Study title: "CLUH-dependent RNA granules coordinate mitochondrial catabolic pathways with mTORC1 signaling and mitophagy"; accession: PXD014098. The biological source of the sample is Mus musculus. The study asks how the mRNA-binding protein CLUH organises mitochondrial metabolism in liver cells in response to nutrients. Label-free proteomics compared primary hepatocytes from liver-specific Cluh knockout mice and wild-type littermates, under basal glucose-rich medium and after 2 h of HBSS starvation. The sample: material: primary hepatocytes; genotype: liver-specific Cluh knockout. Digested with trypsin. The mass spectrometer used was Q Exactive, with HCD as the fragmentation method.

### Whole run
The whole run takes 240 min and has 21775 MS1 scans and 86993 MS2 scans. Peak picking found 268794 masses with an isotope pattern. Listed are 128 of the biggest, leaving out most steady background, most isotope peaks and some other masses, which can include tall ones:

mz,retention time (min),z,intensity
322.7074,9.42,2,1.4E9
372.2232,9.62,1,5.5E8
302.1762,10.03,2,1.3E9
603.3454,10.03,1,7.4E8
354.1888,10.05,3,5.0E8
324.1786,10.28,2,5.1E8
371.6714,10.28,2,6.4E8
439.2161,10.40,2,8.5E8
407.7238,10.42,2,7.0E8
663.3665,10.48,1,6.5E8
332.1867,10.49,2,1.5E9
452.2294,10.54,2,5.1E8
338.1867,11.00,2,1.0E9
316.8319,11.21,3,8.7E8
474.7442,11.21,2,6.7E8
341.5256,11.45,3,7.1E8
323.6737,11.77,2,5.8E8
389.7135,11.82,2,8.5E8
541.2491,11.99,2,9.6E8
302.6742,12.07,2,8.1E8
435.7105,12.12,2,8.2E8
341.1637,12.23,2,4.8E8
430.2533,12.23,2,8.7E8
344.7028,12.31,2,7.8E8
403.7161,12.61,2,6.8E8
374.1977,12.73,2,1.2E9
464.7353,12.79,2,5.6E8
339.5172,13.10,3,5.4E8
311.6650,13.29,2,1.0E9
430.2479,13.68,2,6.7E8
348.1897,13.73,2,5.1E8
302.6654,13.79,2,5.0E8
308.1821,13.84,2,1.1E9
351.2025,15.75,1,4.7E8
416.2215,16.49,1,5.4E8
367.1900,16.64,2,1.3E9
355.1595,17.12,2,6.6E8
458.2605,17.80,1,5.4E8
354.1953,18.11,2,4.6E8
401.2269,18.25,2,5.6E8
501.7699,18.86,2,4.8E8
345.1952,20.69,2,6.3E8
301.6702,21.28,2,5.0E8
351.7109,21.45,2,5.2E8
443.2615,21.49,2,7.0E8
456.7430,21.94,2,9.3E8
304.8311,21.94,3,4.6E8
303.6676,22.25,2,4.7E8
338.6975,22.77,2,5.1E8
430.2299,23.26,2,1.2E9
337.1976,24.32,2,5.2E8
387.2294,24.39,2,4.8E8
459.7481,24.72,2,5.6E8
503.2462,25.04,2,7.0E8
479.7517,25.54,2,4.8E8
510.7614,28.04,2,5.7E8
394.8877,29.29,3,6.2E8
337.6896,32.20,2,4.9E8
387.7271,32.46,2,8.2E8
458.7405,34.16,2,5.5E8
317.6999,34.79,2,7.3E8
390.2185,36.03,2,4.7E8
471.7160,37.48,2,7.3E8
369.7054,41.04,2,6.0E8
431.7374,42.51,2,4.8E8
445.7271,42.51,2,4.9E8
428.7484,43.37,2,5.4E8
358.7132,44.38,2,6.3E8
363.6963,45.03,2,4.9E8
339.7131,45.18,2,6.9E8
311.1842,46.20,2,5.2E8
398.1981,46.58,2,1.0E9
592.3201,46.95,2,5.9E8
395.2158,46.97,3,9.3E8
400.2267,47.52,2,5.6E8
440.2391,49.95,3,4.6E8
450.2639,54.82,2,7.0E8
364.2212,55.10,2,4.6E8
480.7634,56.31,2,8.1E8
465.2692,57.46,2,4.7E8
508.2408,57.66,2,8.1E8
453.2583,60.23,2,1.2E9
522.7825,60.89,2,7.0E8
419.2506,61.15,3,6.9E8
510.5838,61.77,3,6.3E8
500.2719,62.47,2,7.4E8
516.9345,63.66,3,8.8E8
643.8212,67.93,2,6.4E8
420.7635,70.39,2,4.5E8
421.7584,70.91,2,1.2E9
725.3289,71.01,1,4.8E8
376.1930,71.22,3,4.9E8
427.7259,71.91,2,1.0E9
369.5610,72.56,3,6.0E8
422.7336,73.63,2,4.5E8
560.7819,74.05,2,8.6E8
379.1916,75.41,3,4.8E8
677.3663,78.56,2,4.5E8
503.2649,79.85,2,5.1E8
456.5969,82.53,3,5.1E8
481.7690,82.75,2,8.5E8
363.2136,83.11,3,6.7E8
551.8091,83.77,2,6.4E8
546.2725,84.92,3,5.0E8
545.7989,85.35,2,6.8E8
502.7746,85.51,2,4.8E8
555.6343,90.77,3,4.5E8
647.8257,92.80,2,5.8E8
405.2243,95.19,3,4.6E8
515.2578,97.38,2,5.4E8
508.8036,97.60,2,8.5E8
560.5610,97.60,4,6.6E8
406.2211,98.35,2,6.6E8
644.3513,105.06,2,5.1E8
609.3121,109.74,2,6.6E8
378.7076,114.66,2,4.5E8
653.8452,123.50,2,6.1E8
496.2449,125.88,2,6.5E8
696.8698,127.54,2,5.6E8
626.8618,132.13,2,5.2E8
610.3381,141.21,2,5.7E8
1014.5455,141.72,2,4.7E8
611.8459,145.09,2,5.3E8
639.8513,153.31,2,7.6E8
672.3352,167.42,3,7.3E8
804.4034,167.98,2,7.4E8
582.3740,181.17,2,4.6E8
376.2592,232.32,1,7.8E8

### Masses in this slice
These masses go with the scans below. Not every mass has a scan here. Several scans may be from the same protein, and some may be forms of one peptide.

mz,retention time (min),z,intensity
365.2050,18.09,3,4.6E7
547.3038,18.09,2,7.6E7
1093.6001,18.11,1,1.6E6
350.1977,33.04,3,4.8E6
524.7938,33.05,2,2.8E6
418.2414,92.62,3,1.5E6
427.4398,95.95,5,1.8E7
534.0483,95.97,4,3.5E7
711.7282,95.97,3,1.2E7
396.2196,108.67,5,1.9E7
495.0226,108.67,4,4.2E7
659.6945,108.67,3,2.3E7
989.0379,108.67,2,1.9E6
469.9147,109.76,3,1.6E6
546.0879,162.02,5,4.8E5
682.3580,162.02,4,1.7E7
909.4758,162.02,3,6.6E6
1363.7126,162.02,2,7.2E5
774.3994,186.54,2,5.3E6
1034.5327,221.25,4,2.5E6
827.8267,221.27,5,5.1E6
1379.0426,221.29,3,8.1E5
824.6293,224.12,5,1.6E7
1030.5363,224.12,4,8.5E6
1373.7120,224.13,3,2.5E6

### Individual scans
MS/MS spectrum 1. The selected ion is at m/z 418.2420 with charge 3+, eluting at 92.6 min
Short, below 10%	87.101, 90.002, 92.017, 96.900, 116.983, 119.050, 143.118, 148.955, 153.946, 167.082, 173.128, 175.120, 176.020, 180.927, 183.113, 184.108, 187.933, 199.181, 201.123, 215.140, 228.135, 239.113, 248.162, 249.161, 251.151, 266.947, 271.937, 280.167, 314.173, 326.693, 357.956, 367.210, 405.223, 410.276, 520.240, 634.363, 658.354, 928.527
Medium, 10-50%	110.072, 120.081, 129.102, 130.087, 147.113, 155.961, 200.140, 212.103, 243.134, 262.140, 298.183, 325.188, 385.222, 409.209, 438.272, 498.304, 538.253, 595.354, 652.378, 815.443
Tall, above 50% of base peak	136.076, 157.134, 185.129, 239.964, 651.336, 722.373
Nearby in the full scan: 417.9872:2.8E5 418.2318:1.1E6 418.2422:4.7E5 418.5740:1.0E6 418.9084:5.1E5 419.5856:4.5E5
Fragment annotation: 147.11: y1 +K, 248.16: y2 +T, 385.22: y3 +H, 498.30: y4 +L, 595.35: y5 +P, 298.18: y5^2, 652.38: y6 +G, 326.69: y6^2, 815.44: y7 +Y, 928.53: y8 +L, 212.10: b2 +PN, 325.19: b3 +I, 438.27: b4 +L, 658.35: b6 +YG, 129.10: y1-H2O, 130.09: y1-NH3, 367.21: y3-H2O, 634.36: y6-H2O, 184.11: a2, 410.28: a4, 405.22: internal GPLH, 110.07: immonium H, 136.08: immonium Y
Ranking:
- PNILYGPLHTK: 99%
From: Alpha-aminoadipic semialdehyde dehydrogenase (Aldh7a1, Q9DBF1)

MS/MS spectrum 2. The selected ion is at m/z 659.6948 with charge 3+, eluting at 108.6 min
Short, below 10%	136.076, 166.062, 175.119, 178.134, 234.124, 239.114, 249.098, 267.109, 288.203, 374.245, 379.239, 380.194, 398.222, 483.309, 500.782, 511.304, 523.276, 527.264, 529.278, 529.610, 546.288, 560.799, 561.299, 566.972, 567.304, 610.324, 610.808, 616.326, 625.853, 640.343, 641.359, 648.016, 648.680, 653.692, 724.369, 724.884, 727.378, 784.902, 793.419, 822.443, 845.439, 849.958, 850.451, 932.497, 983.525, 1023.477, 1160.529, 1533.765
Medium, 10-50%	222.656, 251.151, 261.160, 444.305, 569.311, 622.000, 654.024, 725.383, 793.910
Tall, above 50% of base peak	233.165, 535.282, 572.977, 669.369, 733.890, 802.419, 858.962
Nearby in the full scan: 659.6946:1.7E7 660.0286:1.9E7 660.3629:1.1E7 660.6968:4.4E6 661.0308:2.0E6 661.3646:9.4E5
Fragment annotation: 175.12: y1 +R, 288.20: y2 +L, 444.31: y3 +R, 222.66: y3^2, 379.24: y6^2 +VVD, 500.78: y8^2 +NE, 569.31: y9^2 +H, 625.85: y10^2 +I, 669.37: y11^2 +S, 733.89: y12^2 +E, 802.42: y13^2 +H, 535.28: y13^3, 858.96: y14^2 +L, 572.98: y14^3, 932.50: y15^2 +F, 622.00: y15^3, 261.16: b2 +LF, 374.25: b3 +L, 511.30: b4 +H, 640.34: b5 +E, 727.38: b6 +S, 546.29: b9^2 +IHN, 610.81: b10^2 +E, 1533.77: b13 +VVD, 845.44: b14^2 +R, 983.53: y8-NH3, 560.80: y9-NH3^2, 724.88: y12-H2O^2, 725.38: y12-NH3^2, 793.42: y13-H2O^2, 793.91: y13-NH3^2, 849.96: y14-H2O^2, 850.45: y14-NH3^2, 233.17: a2, 483.31: a4, 653.69: parent-H2O^3, 654.02: parent-NH3^3, 239.11: internal HE-CO, 249.10: internal HE-H2O, 251.15: internal LH, 267.11: internal HE, 380.19: internal LHE, 398.22: internal FLH, 527.26: internal FLHE, 561.30: y9-NH3^2 isotope
Ranking:
- LFLHESIHNEVVDRLR: 99%
From: Alpha-aminoadipic semialdehyde dehydrogenase (Aldh7a1, Q9DBF1)

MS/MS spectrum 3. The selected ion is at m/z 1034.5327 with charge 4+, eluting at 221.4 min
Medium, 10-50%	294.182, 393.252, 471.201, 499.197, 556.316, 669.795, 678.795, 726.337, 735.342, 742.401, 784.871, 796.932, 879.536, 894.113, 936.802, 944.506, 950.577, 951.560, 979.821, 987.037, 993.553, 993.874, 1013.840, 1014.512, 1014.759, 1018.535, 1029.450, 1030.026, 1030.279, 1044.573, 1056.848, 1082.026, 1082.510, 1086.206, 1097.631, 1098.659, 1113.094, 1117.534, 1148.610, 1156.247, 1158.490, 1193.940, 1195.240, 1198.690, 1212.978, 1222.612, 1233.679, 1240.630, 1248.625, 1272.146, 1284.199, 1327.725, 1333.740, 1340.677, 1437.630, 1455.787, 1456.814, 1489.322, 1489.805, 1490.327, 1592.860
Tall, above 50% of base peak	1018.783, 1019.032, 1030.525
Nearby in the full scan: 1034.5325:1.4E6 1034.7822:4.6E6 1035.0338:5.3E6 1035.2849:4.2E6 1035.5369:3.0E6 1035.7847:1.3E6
Fragment annotation: 294.18: y2 +FK, 393.25: y3 +V, 556.32: y4 +Y, 879.54: y7 +PIL, 950.58: y8 +A, 1097.63: y9 +F, 1198.69: y10 +T, 1327.73: y11 +E, 1455.79: y12 +Q, 1592.86: y13 +H, 796.93: y13^2, 987.04: y17^2, 1044.57: y18^2 +D, 1113.09: y19^2 +H, 742.40: y19^3, 1148.61: y20^2 +A, 1233.68: y22^2 +GL, 1284.20: y23^2 +T, 1333.74: y24^2 +V, 1489.32: y27^2 +PTI, 1212.98: y33^3, 499.20: b4, 1029.45: b9, 1158.49: b10 +E, 678.80: b12^2 +PT, 735.34: b13^2 +I, 784.87: b14^2 +V, 1082.03: b20^2, 1117.53: b21^2 +A, 1222.61: b23^2 +PI, 1272.15: b24^2 +V, 1340.68: b25^2 +H, 894.11: b25^3, 936.80: b26^3 +Q, 979.82: b27^3 +E, 1086.21: b30^3 +TFA, 1156.25: b32^3 +PI, 1193.94: b33^3 +L, 669.80: b12-H2O^2, 726.34: b13-H2O^2, 471.20: a4, 1018.54: parent-CH4SO^4, 1030.03: parent-H2O^4, 1030.28: parent-NH3^4, 1018.78: parent-CH4SO^4 isotope, 1019.03: parent-CH4SO^4 2nd isotope, 1030.53: parent-NH3^4 isotope
Ranking:
- VM[Oxidation]DHPGNYVEPTIVTGLAHDAPIVHQETFAPILYVFK: 99%
From: Alpha-aminoadipic semialdehyde dehydrogenase (Aldh7a1, Q9DBF1)

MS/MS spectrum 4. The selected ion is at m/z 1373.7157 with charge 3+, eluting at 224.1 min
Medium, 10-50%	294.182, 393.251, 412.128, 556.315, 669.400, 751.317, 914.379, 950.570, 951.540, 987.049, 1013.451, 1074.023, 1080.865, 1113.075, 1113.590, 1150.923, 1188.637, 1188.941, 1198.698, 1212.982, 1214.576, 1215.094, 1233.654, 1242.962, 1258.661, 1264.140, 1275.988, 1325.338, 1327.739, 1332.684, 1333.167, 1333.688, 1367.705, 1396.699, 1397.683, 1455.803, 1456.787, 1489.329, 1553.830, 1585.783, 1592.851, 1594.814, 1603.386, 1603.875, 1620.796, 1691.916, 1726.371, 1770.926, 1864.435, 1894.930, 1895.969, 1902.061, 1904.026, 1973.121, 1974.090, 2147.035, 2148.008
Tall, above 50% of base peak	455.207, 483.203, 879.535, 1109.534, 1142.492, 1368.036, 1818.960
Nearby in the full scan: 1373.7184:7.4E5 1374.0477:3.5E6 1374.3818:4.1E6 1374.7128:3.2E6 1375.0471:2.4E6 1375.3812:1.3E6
Against scan 3, the neutral mass is about 15.98 Da lighter. The peaks in common include scan 3's y10, y11, y12, y13, y17^2, y19^2, y22^2 and y27^2. Shifted by that mass, divided by the ion's charge: that scan's b9 to 1013.45, b10 to 1142.49, b20^2 to 1074.02, b21^2 to 1109.53, b24^2 to 1264.14.
Fragment annotation: 294.18: y2 +FK, 393.25: y3 +V, 556.32: y4 +Y, 669.40: y5 +L, 879.54: y7 +PI, 950.57: y8 +A, 1198.70: y10 +TF, 1327.74: y11 +E, 1455.80: y12 +Q, 1592.85: y13 +H, 1691.92: y14 +V, 1902.06: y16 +PI, 951.54: y16^2, 1973.12: y17 +A, 987.05: y17^2, 1113.08: y19^2 +HD, 1233.65: y22^2 +GLA, 1489.33: y27^2, 1553.83: y28^2 +E, 1603.39: y29^2 +V, 1818.96: y33^2, 1258.66: y34^3 +H, 483.20: b4, 751.32: b7 +PGN, 914.38: b8 +Y, 1013.45: b9 +V, 1142.49: b10 +E, 1894.93: b18, 2147.04: b20 +HD, 1074.02: b20^2, 1109.53: b21^2 +A, 1264.14: b24^2 +PIV, 1332.68: b25^2 +H, 1396.70: b26^2 +Q, 1620.80: b30^2, 455.21: a4, 1367.71: parent-H2O^3, 1368.04: parent-NH3^3, 1603.88: y29^2 isotope
Ranking:
- VMDHPGNYVEPTIVTGLAHDAPIVHQETFAPILYVFK: 90%
From: Alpha-aminoadipic semialdehyde dehydrogenase (Aldh7a1, Q9DBF1)

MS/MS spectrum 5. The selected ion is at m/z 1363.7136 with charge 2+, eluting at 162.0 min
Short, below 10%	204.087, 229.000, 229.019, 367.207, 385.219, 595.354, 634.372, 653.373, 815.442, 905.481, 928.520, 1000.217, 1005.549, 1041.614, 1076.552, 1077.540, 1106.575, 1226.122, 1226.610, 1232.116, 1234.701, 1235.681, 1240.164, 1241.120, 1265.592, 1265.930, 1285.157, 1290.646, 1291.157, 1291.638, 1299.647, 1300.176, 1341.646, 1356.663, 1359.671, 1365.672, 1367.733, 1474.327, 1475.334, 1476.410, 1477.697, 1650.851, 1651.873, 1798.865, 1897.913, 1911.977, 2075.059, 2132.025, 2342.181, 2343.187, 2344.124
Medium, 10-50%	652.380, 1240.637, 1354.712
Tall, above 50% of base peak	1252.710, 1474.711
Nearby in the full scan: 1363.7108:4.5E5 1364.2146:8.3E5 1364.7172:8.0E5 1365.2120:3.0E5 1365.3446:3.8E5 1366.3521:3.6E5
Against scan 1, the neutral mass is about 1473.71 Da heavier. The peaks in common include scan 1's y3, y5, y6, y7 and y8. Shifted by that mass: scan 1's b3 to 1798.87 (b16 here), b4 to 1911.98 (b17 here), b6 to 2132.03 (b19 here).
Fragment annotation: 385.22: y3 +HTK, 595.35: y5 +PL, 652.38: y6 +G, 815.44: y7 +Y, 928.52: y8 +L, 1041.61: y9 +I, 1252.71: y11 +PN, 1367.73: y12 +D, 1650.85: y14 +PW, 905.48: b8, 1076.55: b10 +GN, 1359.67: b12 +PW, 1474.71: b13 +D, 1798.87: b16 +PNI, 1911.98: b17 +L, 2075.06: b18 +Y, 2132.03: b19 +G, 2342.18: b21 +PL, 1290.65: b23^2 +HT, 367.21: y3-H2O, 634.37: y6-H2O, 1234.70: y11-H2O, 1235.68: y11-NH3, 1341.65: b12-H2O, 1354.71: parent-H2O^2, 2343.19: b21 isotope
Ranking:
- SAYSQIRVGNPWDPNILYGPLHTK: 90%
From: Alpha-aminoadipic semialdehyde dehydrogenase (Aldh7a1, Q9DBF1)

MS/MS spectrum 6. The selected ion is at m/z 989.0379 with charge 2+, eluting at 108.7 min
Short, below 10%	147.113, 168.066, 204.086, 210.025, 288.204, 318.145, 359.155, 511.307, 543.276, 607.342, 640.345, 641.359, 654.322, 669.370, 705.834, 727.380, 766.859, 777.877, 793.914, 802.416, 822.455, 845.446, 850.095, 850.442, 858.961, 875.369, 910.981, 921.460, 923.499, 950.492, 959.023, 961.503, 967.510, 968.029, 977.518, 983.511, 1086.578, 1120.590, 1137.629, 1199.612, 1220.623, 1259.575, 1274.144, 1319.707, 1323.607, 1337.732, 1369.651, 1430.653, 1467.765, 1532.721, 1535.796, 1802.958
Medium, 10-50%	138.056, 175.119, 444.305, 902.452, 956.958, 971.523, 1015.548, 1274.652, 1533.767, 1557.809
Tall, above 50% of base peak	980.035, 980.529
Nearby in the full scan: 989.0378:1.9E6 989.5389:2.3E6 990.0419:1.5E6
The same neutral mass as scan 2, in a different charge state and at about the same time. The peaks in common include that scan's b13, b14^2, y1, y2, y3, y11^2, y13^2 and y14^2.
Fragment annotation: 175.12: y1 +R, 288.20: y2 +L, 444.31: y3 +R, 1137.63: y9, 1337.73: y11 +SI, 669.37: y11^2, 802.42: y13^2 +HE, 858.96: y14^2 +L, 511.31: b4, 640.35: b5 +E, 727.38: b6 +S, 977.52: b8 +IH, 1220.62: b10 +NE, 1533.77: b13 +VVD, 845.45: b14^2 +R, 1802.96: b15 +L, 1120.59: y9-NH3, 1319.71: y11-H2O, 793.91: y13-NH3^2, 850.44: y14-NH3^2, 923.50: y15-H2O^2, 822.46: b7-H2O, 980.04: parent-H2O^2, 980.53: parent-NH3^2
Ranking:
- LFLHESIHNEVVDRLR: 99%
From: Alpha-aminoadipic semialdehyde dehydrogenase (Aldh7a1, Q9DBF1)

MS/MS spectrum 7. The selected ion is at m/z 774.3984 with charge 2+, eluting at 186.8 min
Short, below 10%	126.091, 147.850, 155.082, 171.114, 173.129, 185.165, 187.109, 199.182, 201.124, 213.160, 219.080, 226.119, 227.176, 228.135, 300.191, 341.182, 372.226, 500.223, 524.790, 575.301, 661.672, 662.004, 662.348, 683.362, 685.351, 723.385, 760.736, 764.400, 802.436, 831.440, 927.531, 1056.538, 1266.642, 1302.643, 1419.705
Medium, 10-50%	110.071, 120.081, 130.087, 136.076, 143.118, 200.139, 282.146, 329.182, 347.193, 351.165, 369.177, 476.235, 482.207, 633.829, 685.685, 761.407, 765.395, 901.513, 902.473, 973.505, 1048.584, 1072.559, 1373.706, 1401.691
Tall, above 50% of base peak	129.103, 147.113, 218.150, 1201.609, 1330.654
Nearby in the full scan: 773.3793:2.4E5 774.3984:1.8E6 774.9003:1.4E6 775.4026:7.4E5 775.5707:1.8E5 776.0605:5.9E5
Fragment annotation: 147.11: y1 +K, 218.15: y2 +A, 347.19: y3 +E, 476.24: y4 +E, 575.30: y5 +V, 802.44: y7 +RA, 901.51: y8 +V, 1048.58: y9 +F, 524.79: y9^2, 1266.64: y11 +SM, 633.83: y11^2, 683.36: y12^2 +V, 282.15: b3 +[Gln->pyro-Glu]-QAV, 369.18: b4 +S, 500.22: b5 +M, 902.47: b8 +FVR, 973.51: b9 +A, 1072.56: b10 +V, 1201.61: b11 +E, 1330.65: b12 +E, 1401.69: b13 +A, 129.10: y1-H2O, 130.09: y1-NH3, 200.14: y2-H2O, 201.12: y2-NH3, 329.18: y3-H2O, 1419.71: y13-NH3, 351.17: b4-H2O, 482.21: b5-H2O, 155.08: a2, 341.18: a4, 765.40: parent-H2O^2, 143.12: internal AV-CO, 171.11: internal AV, 187.11: internal VS, 219.08: internal SM, 120.08: immonium F
Ranking:
- [Gln->pyro-Glu]-QAVSMFVRAVEEAK: 99%
From: Alpha-aminoadipic semialdehyde dehydrogenase (Aldh7a1, Q9DBF1)

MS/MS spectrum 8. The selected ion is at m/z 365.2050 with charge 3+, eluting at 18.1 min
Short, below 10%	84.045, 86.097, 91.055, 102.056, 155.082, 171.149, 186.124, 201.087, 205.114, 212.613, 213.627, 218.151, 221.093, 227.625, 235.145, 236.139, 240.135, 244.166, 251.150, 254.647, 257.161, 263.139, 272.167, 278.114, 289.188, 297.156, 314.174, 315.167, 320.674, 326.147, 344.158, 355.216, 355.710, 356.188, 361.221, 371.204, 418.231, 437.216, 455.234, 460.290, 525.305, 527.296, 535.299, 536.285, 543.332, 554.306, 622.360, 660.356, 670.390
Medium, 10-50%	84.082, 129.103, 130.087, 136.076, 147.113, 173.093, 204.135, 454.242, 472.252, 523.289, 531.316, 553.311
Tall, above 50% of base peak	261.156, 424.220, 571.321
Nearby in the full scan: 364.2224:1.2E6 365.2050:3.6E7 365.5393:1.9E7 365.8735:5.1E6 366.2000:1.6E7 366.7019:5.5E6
Fragment annotation: 147.11: y1 +K, 204.14: y2 +G, 261.16: y3 +G, 424.22: y4 +Y, 212.61: y4^2, 523.29: y5 +V, 622.36: y6 +V, 257.16: b2 +KQ, 371.20: b4 +GG, 472.25: b5 +T, 571.32: b6 +V, 670.39: b7 +V, 129.10: y1-H2O, 130.09: y1-NH3, 186.12: y2-H2O, 240.14: b2-NH3, 297.16: b3-NH3, 454.24: b5-H2O, 227.63: b5-H2O^2, 553.31: b6-H2O, 221.09: internal YG, 235.15: internal VY-CO, 263.14: internal VY, 278.11: internal YGG, 315.17: internal GGTV, 344.16: internal QGGT, 84.05: immonium Q-NH3, 84.08: immonium K-NH3, 136.08: immonium Y
Ranking:
- KQGGTVVYGGK: 99%
From: Alpha-aminoadipic semialdehyde dehydrogenase (Aldh7a1, Q9DBF1)

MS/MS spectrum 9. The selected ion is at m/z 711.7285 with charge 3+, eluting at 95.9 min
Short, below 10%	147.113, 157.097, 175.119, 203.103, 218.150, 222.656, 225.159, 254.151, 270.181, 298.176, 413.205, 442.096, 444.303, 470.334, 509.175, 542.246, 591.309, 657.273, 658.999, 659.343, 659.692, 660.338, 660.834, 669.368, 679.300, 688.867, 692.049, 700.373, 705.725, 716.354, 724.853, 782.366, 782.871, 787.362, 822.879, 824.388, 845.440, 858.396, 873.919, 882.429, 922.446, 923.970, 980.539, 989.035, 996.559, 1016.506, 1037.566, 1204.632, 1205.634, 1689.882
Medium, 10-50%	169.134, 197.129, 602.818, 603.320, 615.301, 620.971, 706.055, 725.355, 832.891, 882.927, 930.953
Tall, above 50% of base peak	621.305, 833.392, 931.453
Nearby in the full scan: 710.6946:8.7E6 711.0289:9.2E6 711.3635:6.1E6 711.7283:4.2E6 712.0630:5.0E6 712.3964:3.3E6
Compared with scan 2, this peptide measures about 156.10 Da heavier. Shared peaks include scan 2's y1, y3, y3^2 and y11^2. Moved by the same mass, divided by the ion's charge: scan 2's b10^2 to 688.87 (b11^2 here), b13 to 1689.88 (b14 here).
Fragment annotation: 175.12: y1 +R, 444.30: y3 +RL, 222.66: y3^2, 669.37: y11^2, 989.04: y16^2, 659.69: y16^3, 996.56: b8, 688.87: b11^2 +HNE, 1689.88: b14 +VVD, 845.44: b14^2, 923.97: y15-NH3^2, 980.54: y16-NH3^2, 705.73: parent-H2O^3, 706.06: parent-NH3^3
Ranking:
- RLFLHESIHNEVVDRLR: 90%
From: Alpha-aminoadipic semialdehyde dehydrogenase (Aldh7a1, Q9DBF1)

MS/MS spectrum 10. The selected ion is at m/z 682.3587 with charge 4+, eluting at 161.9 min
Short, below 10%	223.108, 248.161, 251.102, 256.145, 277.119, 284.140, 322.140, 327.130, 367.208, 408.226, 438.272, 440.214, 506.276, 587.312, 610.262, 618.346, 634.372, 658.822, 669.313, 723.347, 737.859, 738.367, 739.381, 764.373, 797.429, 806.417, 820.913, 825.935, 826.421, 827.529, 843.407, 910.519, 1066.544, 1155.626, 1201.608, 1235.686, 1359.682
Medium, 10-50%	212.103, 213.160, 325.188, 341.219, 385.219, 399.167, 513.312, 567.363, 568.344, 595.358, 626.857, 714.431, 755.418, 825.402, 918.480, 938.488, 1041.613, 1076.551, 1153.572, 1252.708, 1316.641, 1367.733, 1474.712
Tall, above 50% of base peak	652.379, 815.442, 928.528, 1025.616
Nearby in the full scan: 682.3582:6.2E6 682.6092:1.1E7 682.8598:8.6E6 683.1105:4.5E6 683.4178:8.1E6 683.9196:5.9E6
Same neutral mass as scan 5, in a different charge state and at about the same time. Shared peaks include scan 5's y3, y5, y6, y7, y8, y9, y11 and y12.
Fragment annotation: 248.16: y2 +TK, 385.22: y3 +H, 595.36: y5 +PL, 652.38: y6 +G, 815.44: y7 +Y, 408.23: y7^2, 928.53: y8 +L, 1041.61: y9 +I, 1252.71: y11 +PN, 626.86: y11^2, 1367.73: y12 +D, 825.94: y14^2 +PW, 322.14: b3 +SAY, 806.42: b7, 1076.55: b10 +VGN, 587.31: b11^2 +P, 1359.68: b12 +W, 1474.71: b13 +D, 737.86: b13^2, 843.41: b15^2 +PN, 1066.54: b19^2, 367.21: y3-H2O, 634.37: y6-H2O, 797.43: y7-H2O, 910.52: y8-H2O, 1235.69: y11-NH3, 618.35: y11-NH3^2, 212.10: internal NP, 223.11: internal YS-CO, 251.10: internal YS, 256.15: internal PW-CO, 284.14: internal PW, 325.19: internal PNI, 327.13: internal DPN, 341.22: internal NIL, 399.17: internal PWD, 438.27: internal PNIL, 440.21: internal DPNI, 610.26: internal PWDPN, 723.35: internal PWDPNI, 738.37: b13^2 isotope
Ranking:
- SAYSQIRVGNPWDPNILYGPLHTK: 99%
From: Alpha-aminoadipic semialdehyde dehydrogenase (Aldh7a1, Q9DBF1)

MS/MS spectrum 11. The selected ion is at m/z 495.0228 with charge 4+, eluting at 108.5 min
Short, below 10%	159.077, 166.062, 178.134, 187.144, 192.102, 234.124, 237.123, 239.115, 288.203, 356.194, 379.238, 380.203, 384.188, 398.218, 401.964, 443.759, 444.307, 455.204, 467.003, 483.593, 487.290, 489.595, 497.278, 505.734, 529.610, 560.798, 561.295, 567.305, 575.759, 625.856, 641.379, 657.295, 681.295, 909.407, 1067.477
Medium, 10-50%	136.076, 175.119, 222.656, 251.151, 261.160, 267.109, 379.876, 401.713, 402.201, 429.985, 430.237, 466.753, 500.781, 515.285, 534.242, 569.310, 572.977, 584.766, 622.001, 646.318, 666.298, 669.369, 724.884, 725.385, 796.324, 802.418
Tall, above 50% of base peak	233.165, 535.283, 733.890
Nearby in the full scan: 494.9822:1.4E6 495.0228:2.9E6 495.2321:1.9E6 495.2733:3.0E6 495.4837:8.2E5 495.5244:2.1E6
The same neutral mass as scan 2, at another charge and at about the same time. Shared peaks include that scan's y9^2, y10^2, y11^2, y12^2, y13^2, y13^3, y14^3 and y15^3.
Fragment annotation: 175.12: y1 +R, 288.20: y2 +L, 444.31: y3 +R, 222.66: y3^2, 379.24: y6^2 +VVD, 443.76: y7^2 +E, 500.78: y8^2 +N, 569.31: y9^2 +H, 379.88: y9^3, 625.86: y10^2 +I, 669.37: y11^2 +S, 733.89: y12^2 +E, 489.60: y12^3, 802.42: y13^2 +H, 535.28: y13^3, 401.71: y13^4, 572.98: y14^3 +L, 429.99: y14^4, 622.00: y15^3 +F, 466.75: y15^4, 261.16: b2 +LF, 641.38: y5-NH3, 560.80: y9-NH3^2, 724.88: y12-H2O^2, 233.17: a2, 239.12: internal HE-CO, 251.15: internal LH, 267.11: internal HE, 398.22: internal FLH, 401.96: y13^4 isotope, 430.24: y14^4 isotope, 467.00: y15^4 isotope, 561.30: y9-NH3^2 isotope, 725.39: y12-H2O^2 isotope
Ranking:
- LFLHESIHNEVVDRLR: 99%
From: Alpha-aminoadipic semialdehyde dehydrogenase (Aldh7a1, Q9DBF1)

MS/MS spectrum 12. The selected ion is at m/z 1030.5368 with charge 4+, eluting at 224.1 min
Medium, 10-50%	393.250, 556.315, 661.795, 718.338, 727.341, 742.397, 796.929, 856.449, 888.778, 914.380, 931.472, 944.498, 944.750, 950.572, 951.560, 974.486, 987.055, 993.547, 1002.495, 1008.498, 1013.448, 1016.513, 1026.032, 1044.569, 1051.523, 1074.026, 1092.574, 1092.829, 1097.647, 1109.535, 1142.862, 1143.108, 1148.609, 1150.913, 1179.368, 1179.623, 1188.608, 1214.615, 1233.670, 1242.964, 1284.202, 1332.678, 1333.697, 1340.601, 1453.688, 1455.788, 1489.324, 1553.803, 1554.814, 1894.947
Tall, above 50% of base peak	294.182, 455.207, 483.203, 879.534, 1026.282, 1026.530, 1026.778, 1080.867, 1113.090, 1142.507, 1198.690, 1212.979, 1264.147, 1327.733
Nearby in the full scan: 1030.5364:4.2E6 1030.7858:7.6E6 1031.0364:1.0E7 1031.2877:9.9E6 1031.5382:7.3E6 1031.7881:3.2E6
The same neutral mass as scan 4, in a different charge state and at about the same time. The peaks in common include scan 4's y8, y10, y11, y12, y17^2, y19^2, y22^2 and y27^2.
Fragment annotation: 294.18: y2 +FK, 393.25: y3 +V, 556.32: y4 +Y, 879.53: y7 +PIL, 950.57: y8 +A, 1097.65: y9 +F, 1198.69: y10 +T, 1327.73: y11 +E, 1455.79: y12 +Q, 796.93: y13^2 +H, 987.06: y17^2, 1044.57: y18^2 +D, 1113.09: y19^2 +H, 742.40: y19^3, 1148.61: y20^2 +A, 1233.67: y22^2 +GL, 1284.20: y23^2 +T, 856.45: y23^3, 1333.70: y24^2 +V, 1489.32: y27^2 +PTI, 1212.98: y33^3, 483.20: b4, 914.38: b8, 1013.45: b9 +V, 1142.51: b10 +E, 1340.60: b12 +PT, 1453.69: b13 +I, 727.34: b13^2, 1894.95: b18, 1016.51: b19^2 +H, 1074.03: b20^2 +D, 1109.54: b21^2 +A, 1214.62: b23^2 +PI, 1264.15: b24^2 +V, 1332.68: b25^2 +H, 888.78: b25^3, 931.47: b26^3 +Q, 974.49: b27^3 +E, 1080.87: b30^3 +TFA, 1150.91: b32^3 +PI, 1188.61: b33^3 +L, 1242.96: b34^3 +Y, 661.80: b12-H2O^2, 718.34: b13-H2O^2, 455.21: a4, 1026.03: parent-H2O^4, 1026.28: parent-NH3^4, 1026.53: parent-NH3^4 isotope, 1026.78: parent-NH3^4 2nd isotope
Ranking:
- VMDHPGNYVEPTIVTGLAHDAPIVHQETFAPILYVFK: 99%
From: Alpha-aminoadipic semialdehyde dehydrogenase (Aldh7a1, Q9DBF1)

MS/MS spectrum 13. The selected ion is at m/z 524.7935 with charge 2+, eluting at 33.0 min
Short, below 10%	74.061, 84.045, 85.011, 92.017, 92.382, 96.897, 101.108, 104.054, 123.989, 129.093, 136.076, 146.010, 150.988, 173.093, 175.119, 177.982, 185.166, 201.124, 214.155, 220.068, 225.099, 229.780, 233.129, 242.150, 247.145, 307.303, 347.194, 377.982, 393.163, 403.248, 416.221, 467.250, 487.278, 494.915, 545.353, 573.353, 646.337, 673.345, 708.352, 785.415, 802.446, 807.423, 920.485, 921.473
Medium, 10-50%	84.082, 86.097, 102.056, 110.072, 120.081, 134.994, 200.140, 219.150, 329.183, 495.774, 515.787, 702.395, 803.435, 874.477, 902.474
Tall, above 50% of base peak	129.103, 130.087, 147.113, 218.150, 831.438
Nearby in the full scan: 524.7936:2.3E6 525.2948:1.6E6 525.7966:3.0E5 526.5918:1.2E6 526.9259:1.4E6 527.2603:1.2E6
Against scan 7, this peptide measures about 499.21 Da lighter. Shared peaks include that scan's y1, y2, y3 and y7. Moved by the same mass: scan 7's b10 to 573.35 (b5 here), b11 to 702.40 (b6 here), b12 to 831.44 (b7 here), b13 to 902.47 (b8 here).
Fragment annotation: 147.11: y1 +K, 218.15: y2 +A, 347.19: y3 +E, 646.34: y6 +AVE, 802.45: y7 +R, 247.15: b2 +FV, 403.25: b3 +R, 573.35: b5 +AV, 702.40: b6 +E, 831.44: b7 +E, 416.22: b7^2, 902.47: b8 +A, 129.10: y1-H2O, 130.09: y1-NH3, 200.14: y2-H2O, 201.12: y2-NH3, 329.18: y3-H2O, 785.42: y7-NH3, 219.15: a2, 545.35: a5, 874.48: a8, 515.79: parent-H2O^2, 84.05: immonium E-H2O, 84.08: immonium K-NH3, 101.11: immonium K, 102.06: immonium E, 120.08: immonium F
Ranking:
- FVRAVEEAK: 99%
From: Alpha-aminoadipic semialdehyde dehydrogenase (Aldh7a1, Q9DBF1)

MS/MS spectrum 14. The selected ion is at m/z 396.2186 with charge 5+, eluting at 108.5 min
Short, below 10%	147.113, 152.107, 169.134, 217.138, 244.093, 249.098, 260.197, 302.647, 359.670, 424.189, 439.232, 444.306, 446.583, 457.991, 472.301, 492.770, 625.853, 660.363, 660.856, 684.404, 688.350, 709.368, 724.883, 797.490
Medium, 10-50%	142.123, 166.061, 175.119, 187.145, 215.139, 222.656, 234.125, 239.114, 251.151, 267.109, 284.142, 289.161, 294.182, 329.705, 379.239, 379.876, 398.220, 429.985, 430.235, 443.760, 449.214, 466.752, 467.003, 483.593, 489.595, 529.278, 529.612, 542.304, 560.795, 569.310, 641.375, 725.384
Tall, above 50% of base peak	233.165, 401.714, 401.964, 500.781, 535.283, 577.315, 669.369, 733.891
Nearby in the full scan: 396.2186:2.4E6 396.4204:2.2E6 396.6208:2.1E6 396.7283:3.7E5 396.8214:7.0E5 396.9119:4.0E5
The same neutral mass as scan 6, at another charge and at about the same time. Shared peaks include that scan's y1, y3 and y11^2.
Fragment annotation: 175.12: y1 +R, 444.31: y3 +RL, 222.66: y3^2, 329.71: y5^2 +VD, 379.24: y6^2 +V, 443.76: y7^2 +E, 500.78: y8^2 +N, 569.31: y9^2 +H, 379.88: y9^3, 625.85: y10^2 +I, 669.37: y11^2 +S, 446.58: y11^3, 733.89: y12^2 +E, 489.60: y12^3, 535.28: y13^3 +H, 542.30: y4-NH3, 641.38: y5-NH3, 560.80: y9-NH3^2, 660.36: y11-H2O^2, 660.86: y11-NH3^2, 724.88: y12-H2O^2, 725.38: y12-NH3^2, 709.37: b6-H2O, 233.17: a2, 239.11: internal HE-CO, 244.09: internal NE, 249.10: internal HE-H2O, 251.15: internal LH, 267.11: internal HE, 398.22: internal FLH
Ranking:
- LFLHESIHNEVVDRLR: 99%
From: Alpha-aminoadipic semialdehyde dehydrogenase (Aldh7a1, Q9DBF1)

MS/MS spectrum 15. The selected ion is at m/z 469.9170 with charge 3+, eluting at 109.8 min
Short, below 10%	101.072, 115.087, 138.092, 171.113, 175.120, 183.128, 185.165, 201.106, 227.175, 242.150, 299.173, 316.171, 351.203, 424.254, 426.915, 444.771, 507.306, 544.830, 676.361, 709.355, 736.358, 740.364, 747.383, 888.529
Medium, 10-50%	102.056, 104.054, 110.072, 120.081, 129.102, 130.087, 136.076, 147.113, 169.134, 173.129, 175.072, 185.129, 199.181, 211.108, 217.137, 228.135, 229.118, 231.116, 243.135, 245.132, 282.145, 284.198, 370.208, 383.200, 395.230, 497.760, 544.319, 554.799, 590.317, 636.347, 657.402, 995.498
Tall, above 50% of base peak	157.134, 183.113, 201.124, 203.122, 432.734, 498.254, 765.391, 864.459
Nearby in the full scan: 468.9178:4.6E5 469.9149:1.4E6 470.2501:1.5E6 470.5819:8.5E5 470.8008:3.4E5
Fragment annotation: 147.11: y1 +K, 351.20: y3 +FG, 507.31: y4 +R, 636.35: y5 +E, 765.39: y6 +Q[Deamidated], 383.20: y6^2, 864.46: y7 +V, 432.73: y7^2, 995.50: y8 +M, 498.25: y8^2, 554.80: y9^2 +L, 590.32: y10^2 +A, 229.12: b2 +EV, 129.10: y1-H2O, 130.09: y1-NH3, 747.38: y6-H2O, 211.11: b2-H2O, 282.15: b3-H2O, 395.23: b4-H2O, 102.06: a1, 201.12: a2, 157.13: internal AL-CO, 171.11: internal VA, 185.13: internal AL, 203.12: internal MV-CO, 217.14: internal LM-CO, 231.12: internal MV, 245.13: internal LM, 284.20: internal VAL, 316.17: internal ALM, 104.05: immonium M, 120.08: immonium F
Ranking:
- EVALMVQ[Deamidated]ERFGK: 99%
From: Alpha-aminoadipic semialdehyde dehydrogenase (Aldh7a1, Q9DBF1)

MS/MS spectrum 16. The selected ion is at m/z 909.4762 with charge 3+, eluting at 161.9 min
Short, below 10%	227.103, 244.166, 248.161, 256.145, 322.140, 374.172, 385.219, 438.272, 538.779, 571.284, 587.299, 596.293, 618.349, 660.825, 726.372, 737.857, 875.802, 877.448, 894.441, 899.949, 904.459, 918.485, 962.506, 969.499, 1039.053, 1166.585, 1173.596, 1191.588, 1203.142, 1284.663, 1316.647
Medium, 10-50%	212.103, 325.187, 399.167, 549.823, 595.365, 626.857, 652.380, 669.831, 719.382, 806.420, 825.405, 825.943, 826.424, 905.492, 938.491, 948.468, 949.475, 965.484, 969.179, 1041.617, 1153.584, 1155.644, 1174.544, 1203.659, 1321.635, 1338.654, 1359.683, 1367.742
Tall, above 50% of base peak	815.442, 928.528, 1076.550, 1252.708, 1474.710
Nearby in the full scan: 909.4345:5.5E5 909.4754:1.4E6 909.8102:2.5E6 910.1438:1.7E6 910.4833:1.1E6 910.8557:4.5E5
Same neutral mass as scan 10, in a different charge state and at about the same time. The peaks in common include that scan's y6, y7, y8, y9, y11, y11^2, y12 and y14^2.
Fragment annotation: 248.16: y2 +TK, 385.22: y3 +H, 652.38: y6 +GPL, 815.44: y7 +Y, 928.53: y8 +L, 1041.62: y9 +I, 1155.64: y10 +N, 1252.71: y11 +P, 626.86: y11^2, 1367.74: y12 +D, 825.94: y14^2 +PW, 1039.05: y18^2, 1203.14: y21^2 +SQI, 1284.66: y22^2 +Y, 322.14: b3 +SAY, 806.42: b7, 905.49: b8 +V, 962.51: b9 +G, 1076.55: b10 +N, 538.78: b10^2, 1173.60: b11 +P, 587.30: b11^2, 1359.68: b12 +W, 1474.71: b13 +D, 737.86: b13^2, 899.95: b16^2 +PNI, 618.35: y11-NH3^2, 212.10: internal NP, 325.19: internal PNI, 399.17: internal PWD, 438.27: internal PNIL
Ranking:
- SAYSQIRVGNPWDPNILYGPLHTK: 99%
From: Alpha-aminoadipic semialdehyde dehydrogenase (Aldh7a1, Q9DBF1)

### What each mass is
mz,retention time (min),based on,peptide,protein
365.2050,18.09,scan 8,KQGGTVVYGGK,Aldh7a1
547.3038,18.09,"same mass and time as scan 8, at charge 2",KQGGTVVYGGK,Aldh7a1
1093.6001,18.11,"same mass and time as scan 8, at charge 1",KQGGTVVYGGK,Aldh7a1
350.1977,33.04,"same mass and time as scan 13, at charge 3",FVRAVEEAK,Aldh7a1
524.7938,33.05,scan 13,FVRAVEEAK,Aldh7a1
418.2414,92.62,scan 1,PNILYGPLHTK,Aldh7a1
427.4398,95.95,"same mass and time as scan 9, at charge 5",RLFLHESIHNEVVDRLR,Aldh7a1
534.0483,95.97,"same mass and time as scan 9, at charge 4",RLFLHESIHNEVVDRLR,Aldh7a1
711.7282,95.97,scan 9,RLFLHESIHNEVVDRLR,Aldh7a1
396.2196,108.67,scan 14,LFLHESIHNEVVDRLR,Aldh7a1
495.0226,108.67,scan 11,LFLHESIHNEVVDRLR,Aldh7a1
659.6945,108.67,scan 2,LFLHESIHNEVVDRLR,Aldh7a1
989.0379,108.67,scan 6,LFLHESIHNEVVDRLR,Aldh7a1
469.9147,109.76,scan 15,EVALMVQ[Deamidated]ERFGK,Aldh7a1
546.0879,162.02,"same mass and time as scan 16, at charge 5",SAYSQIRVGNPWDPNILYGPLHTK,Aldh7a1
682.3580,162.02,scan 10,SAYSQIRVGNPWDPNILYGPLHTK,Aldh7a1
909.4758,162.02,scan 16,SAYSQIRVGNPWDPNILYGPLHTK,Aldh7a1
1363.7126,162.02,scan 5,SAYSQIRVGNPWDPNILYGPLHTK,Aldh7a1
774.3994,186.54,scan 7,[Gln->pyro-Glu]-QAVSMFVRAVEEAK,Aldh7a1
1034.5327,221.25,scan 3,VM[Oxidation]DHPGNYVEPTIVTGLAHDAPIVHQETFAPILYVFK,Aldh7a1
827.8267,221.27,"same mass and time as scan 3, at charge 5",VM[Oxidation]DHPGNYVEPTIVTGLAHDAPIVHQETFAPILYVFK,Aldh7a1
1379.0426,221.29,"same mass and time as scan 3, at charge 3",VM[Oxidation]DHPGNYVEPTIVTGLAHDAPIVHQETFAPILYVFK,Aldh7a1
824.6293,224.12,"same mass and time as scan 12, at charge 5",VMDHPGNYVEPTIVTGLAHDAPIVHQETFAPILYVFK,Aldh7a1
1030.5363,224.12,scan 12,VMDHPGNYVEPTIVTGLAHDAPIVHQETFAPILYVFK,Aldh7a1
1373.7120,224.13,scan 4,VMDHPGNYVEPTIVTGLAHDAPIVHQETFAPILYVFK,Aldh7a1

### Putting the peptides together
- Scans 1, 2, 3, 4, 5, 6, 7, 8, 9, 10, 11, 12, 13, 14, 15 and 16: 9 peptides of Alpha-aminoadipic semialdehyde dehydrogenase (Aldh7a1, Q9DBF1). These scans cover residues 281-292 and 335-437 of its 539 residues.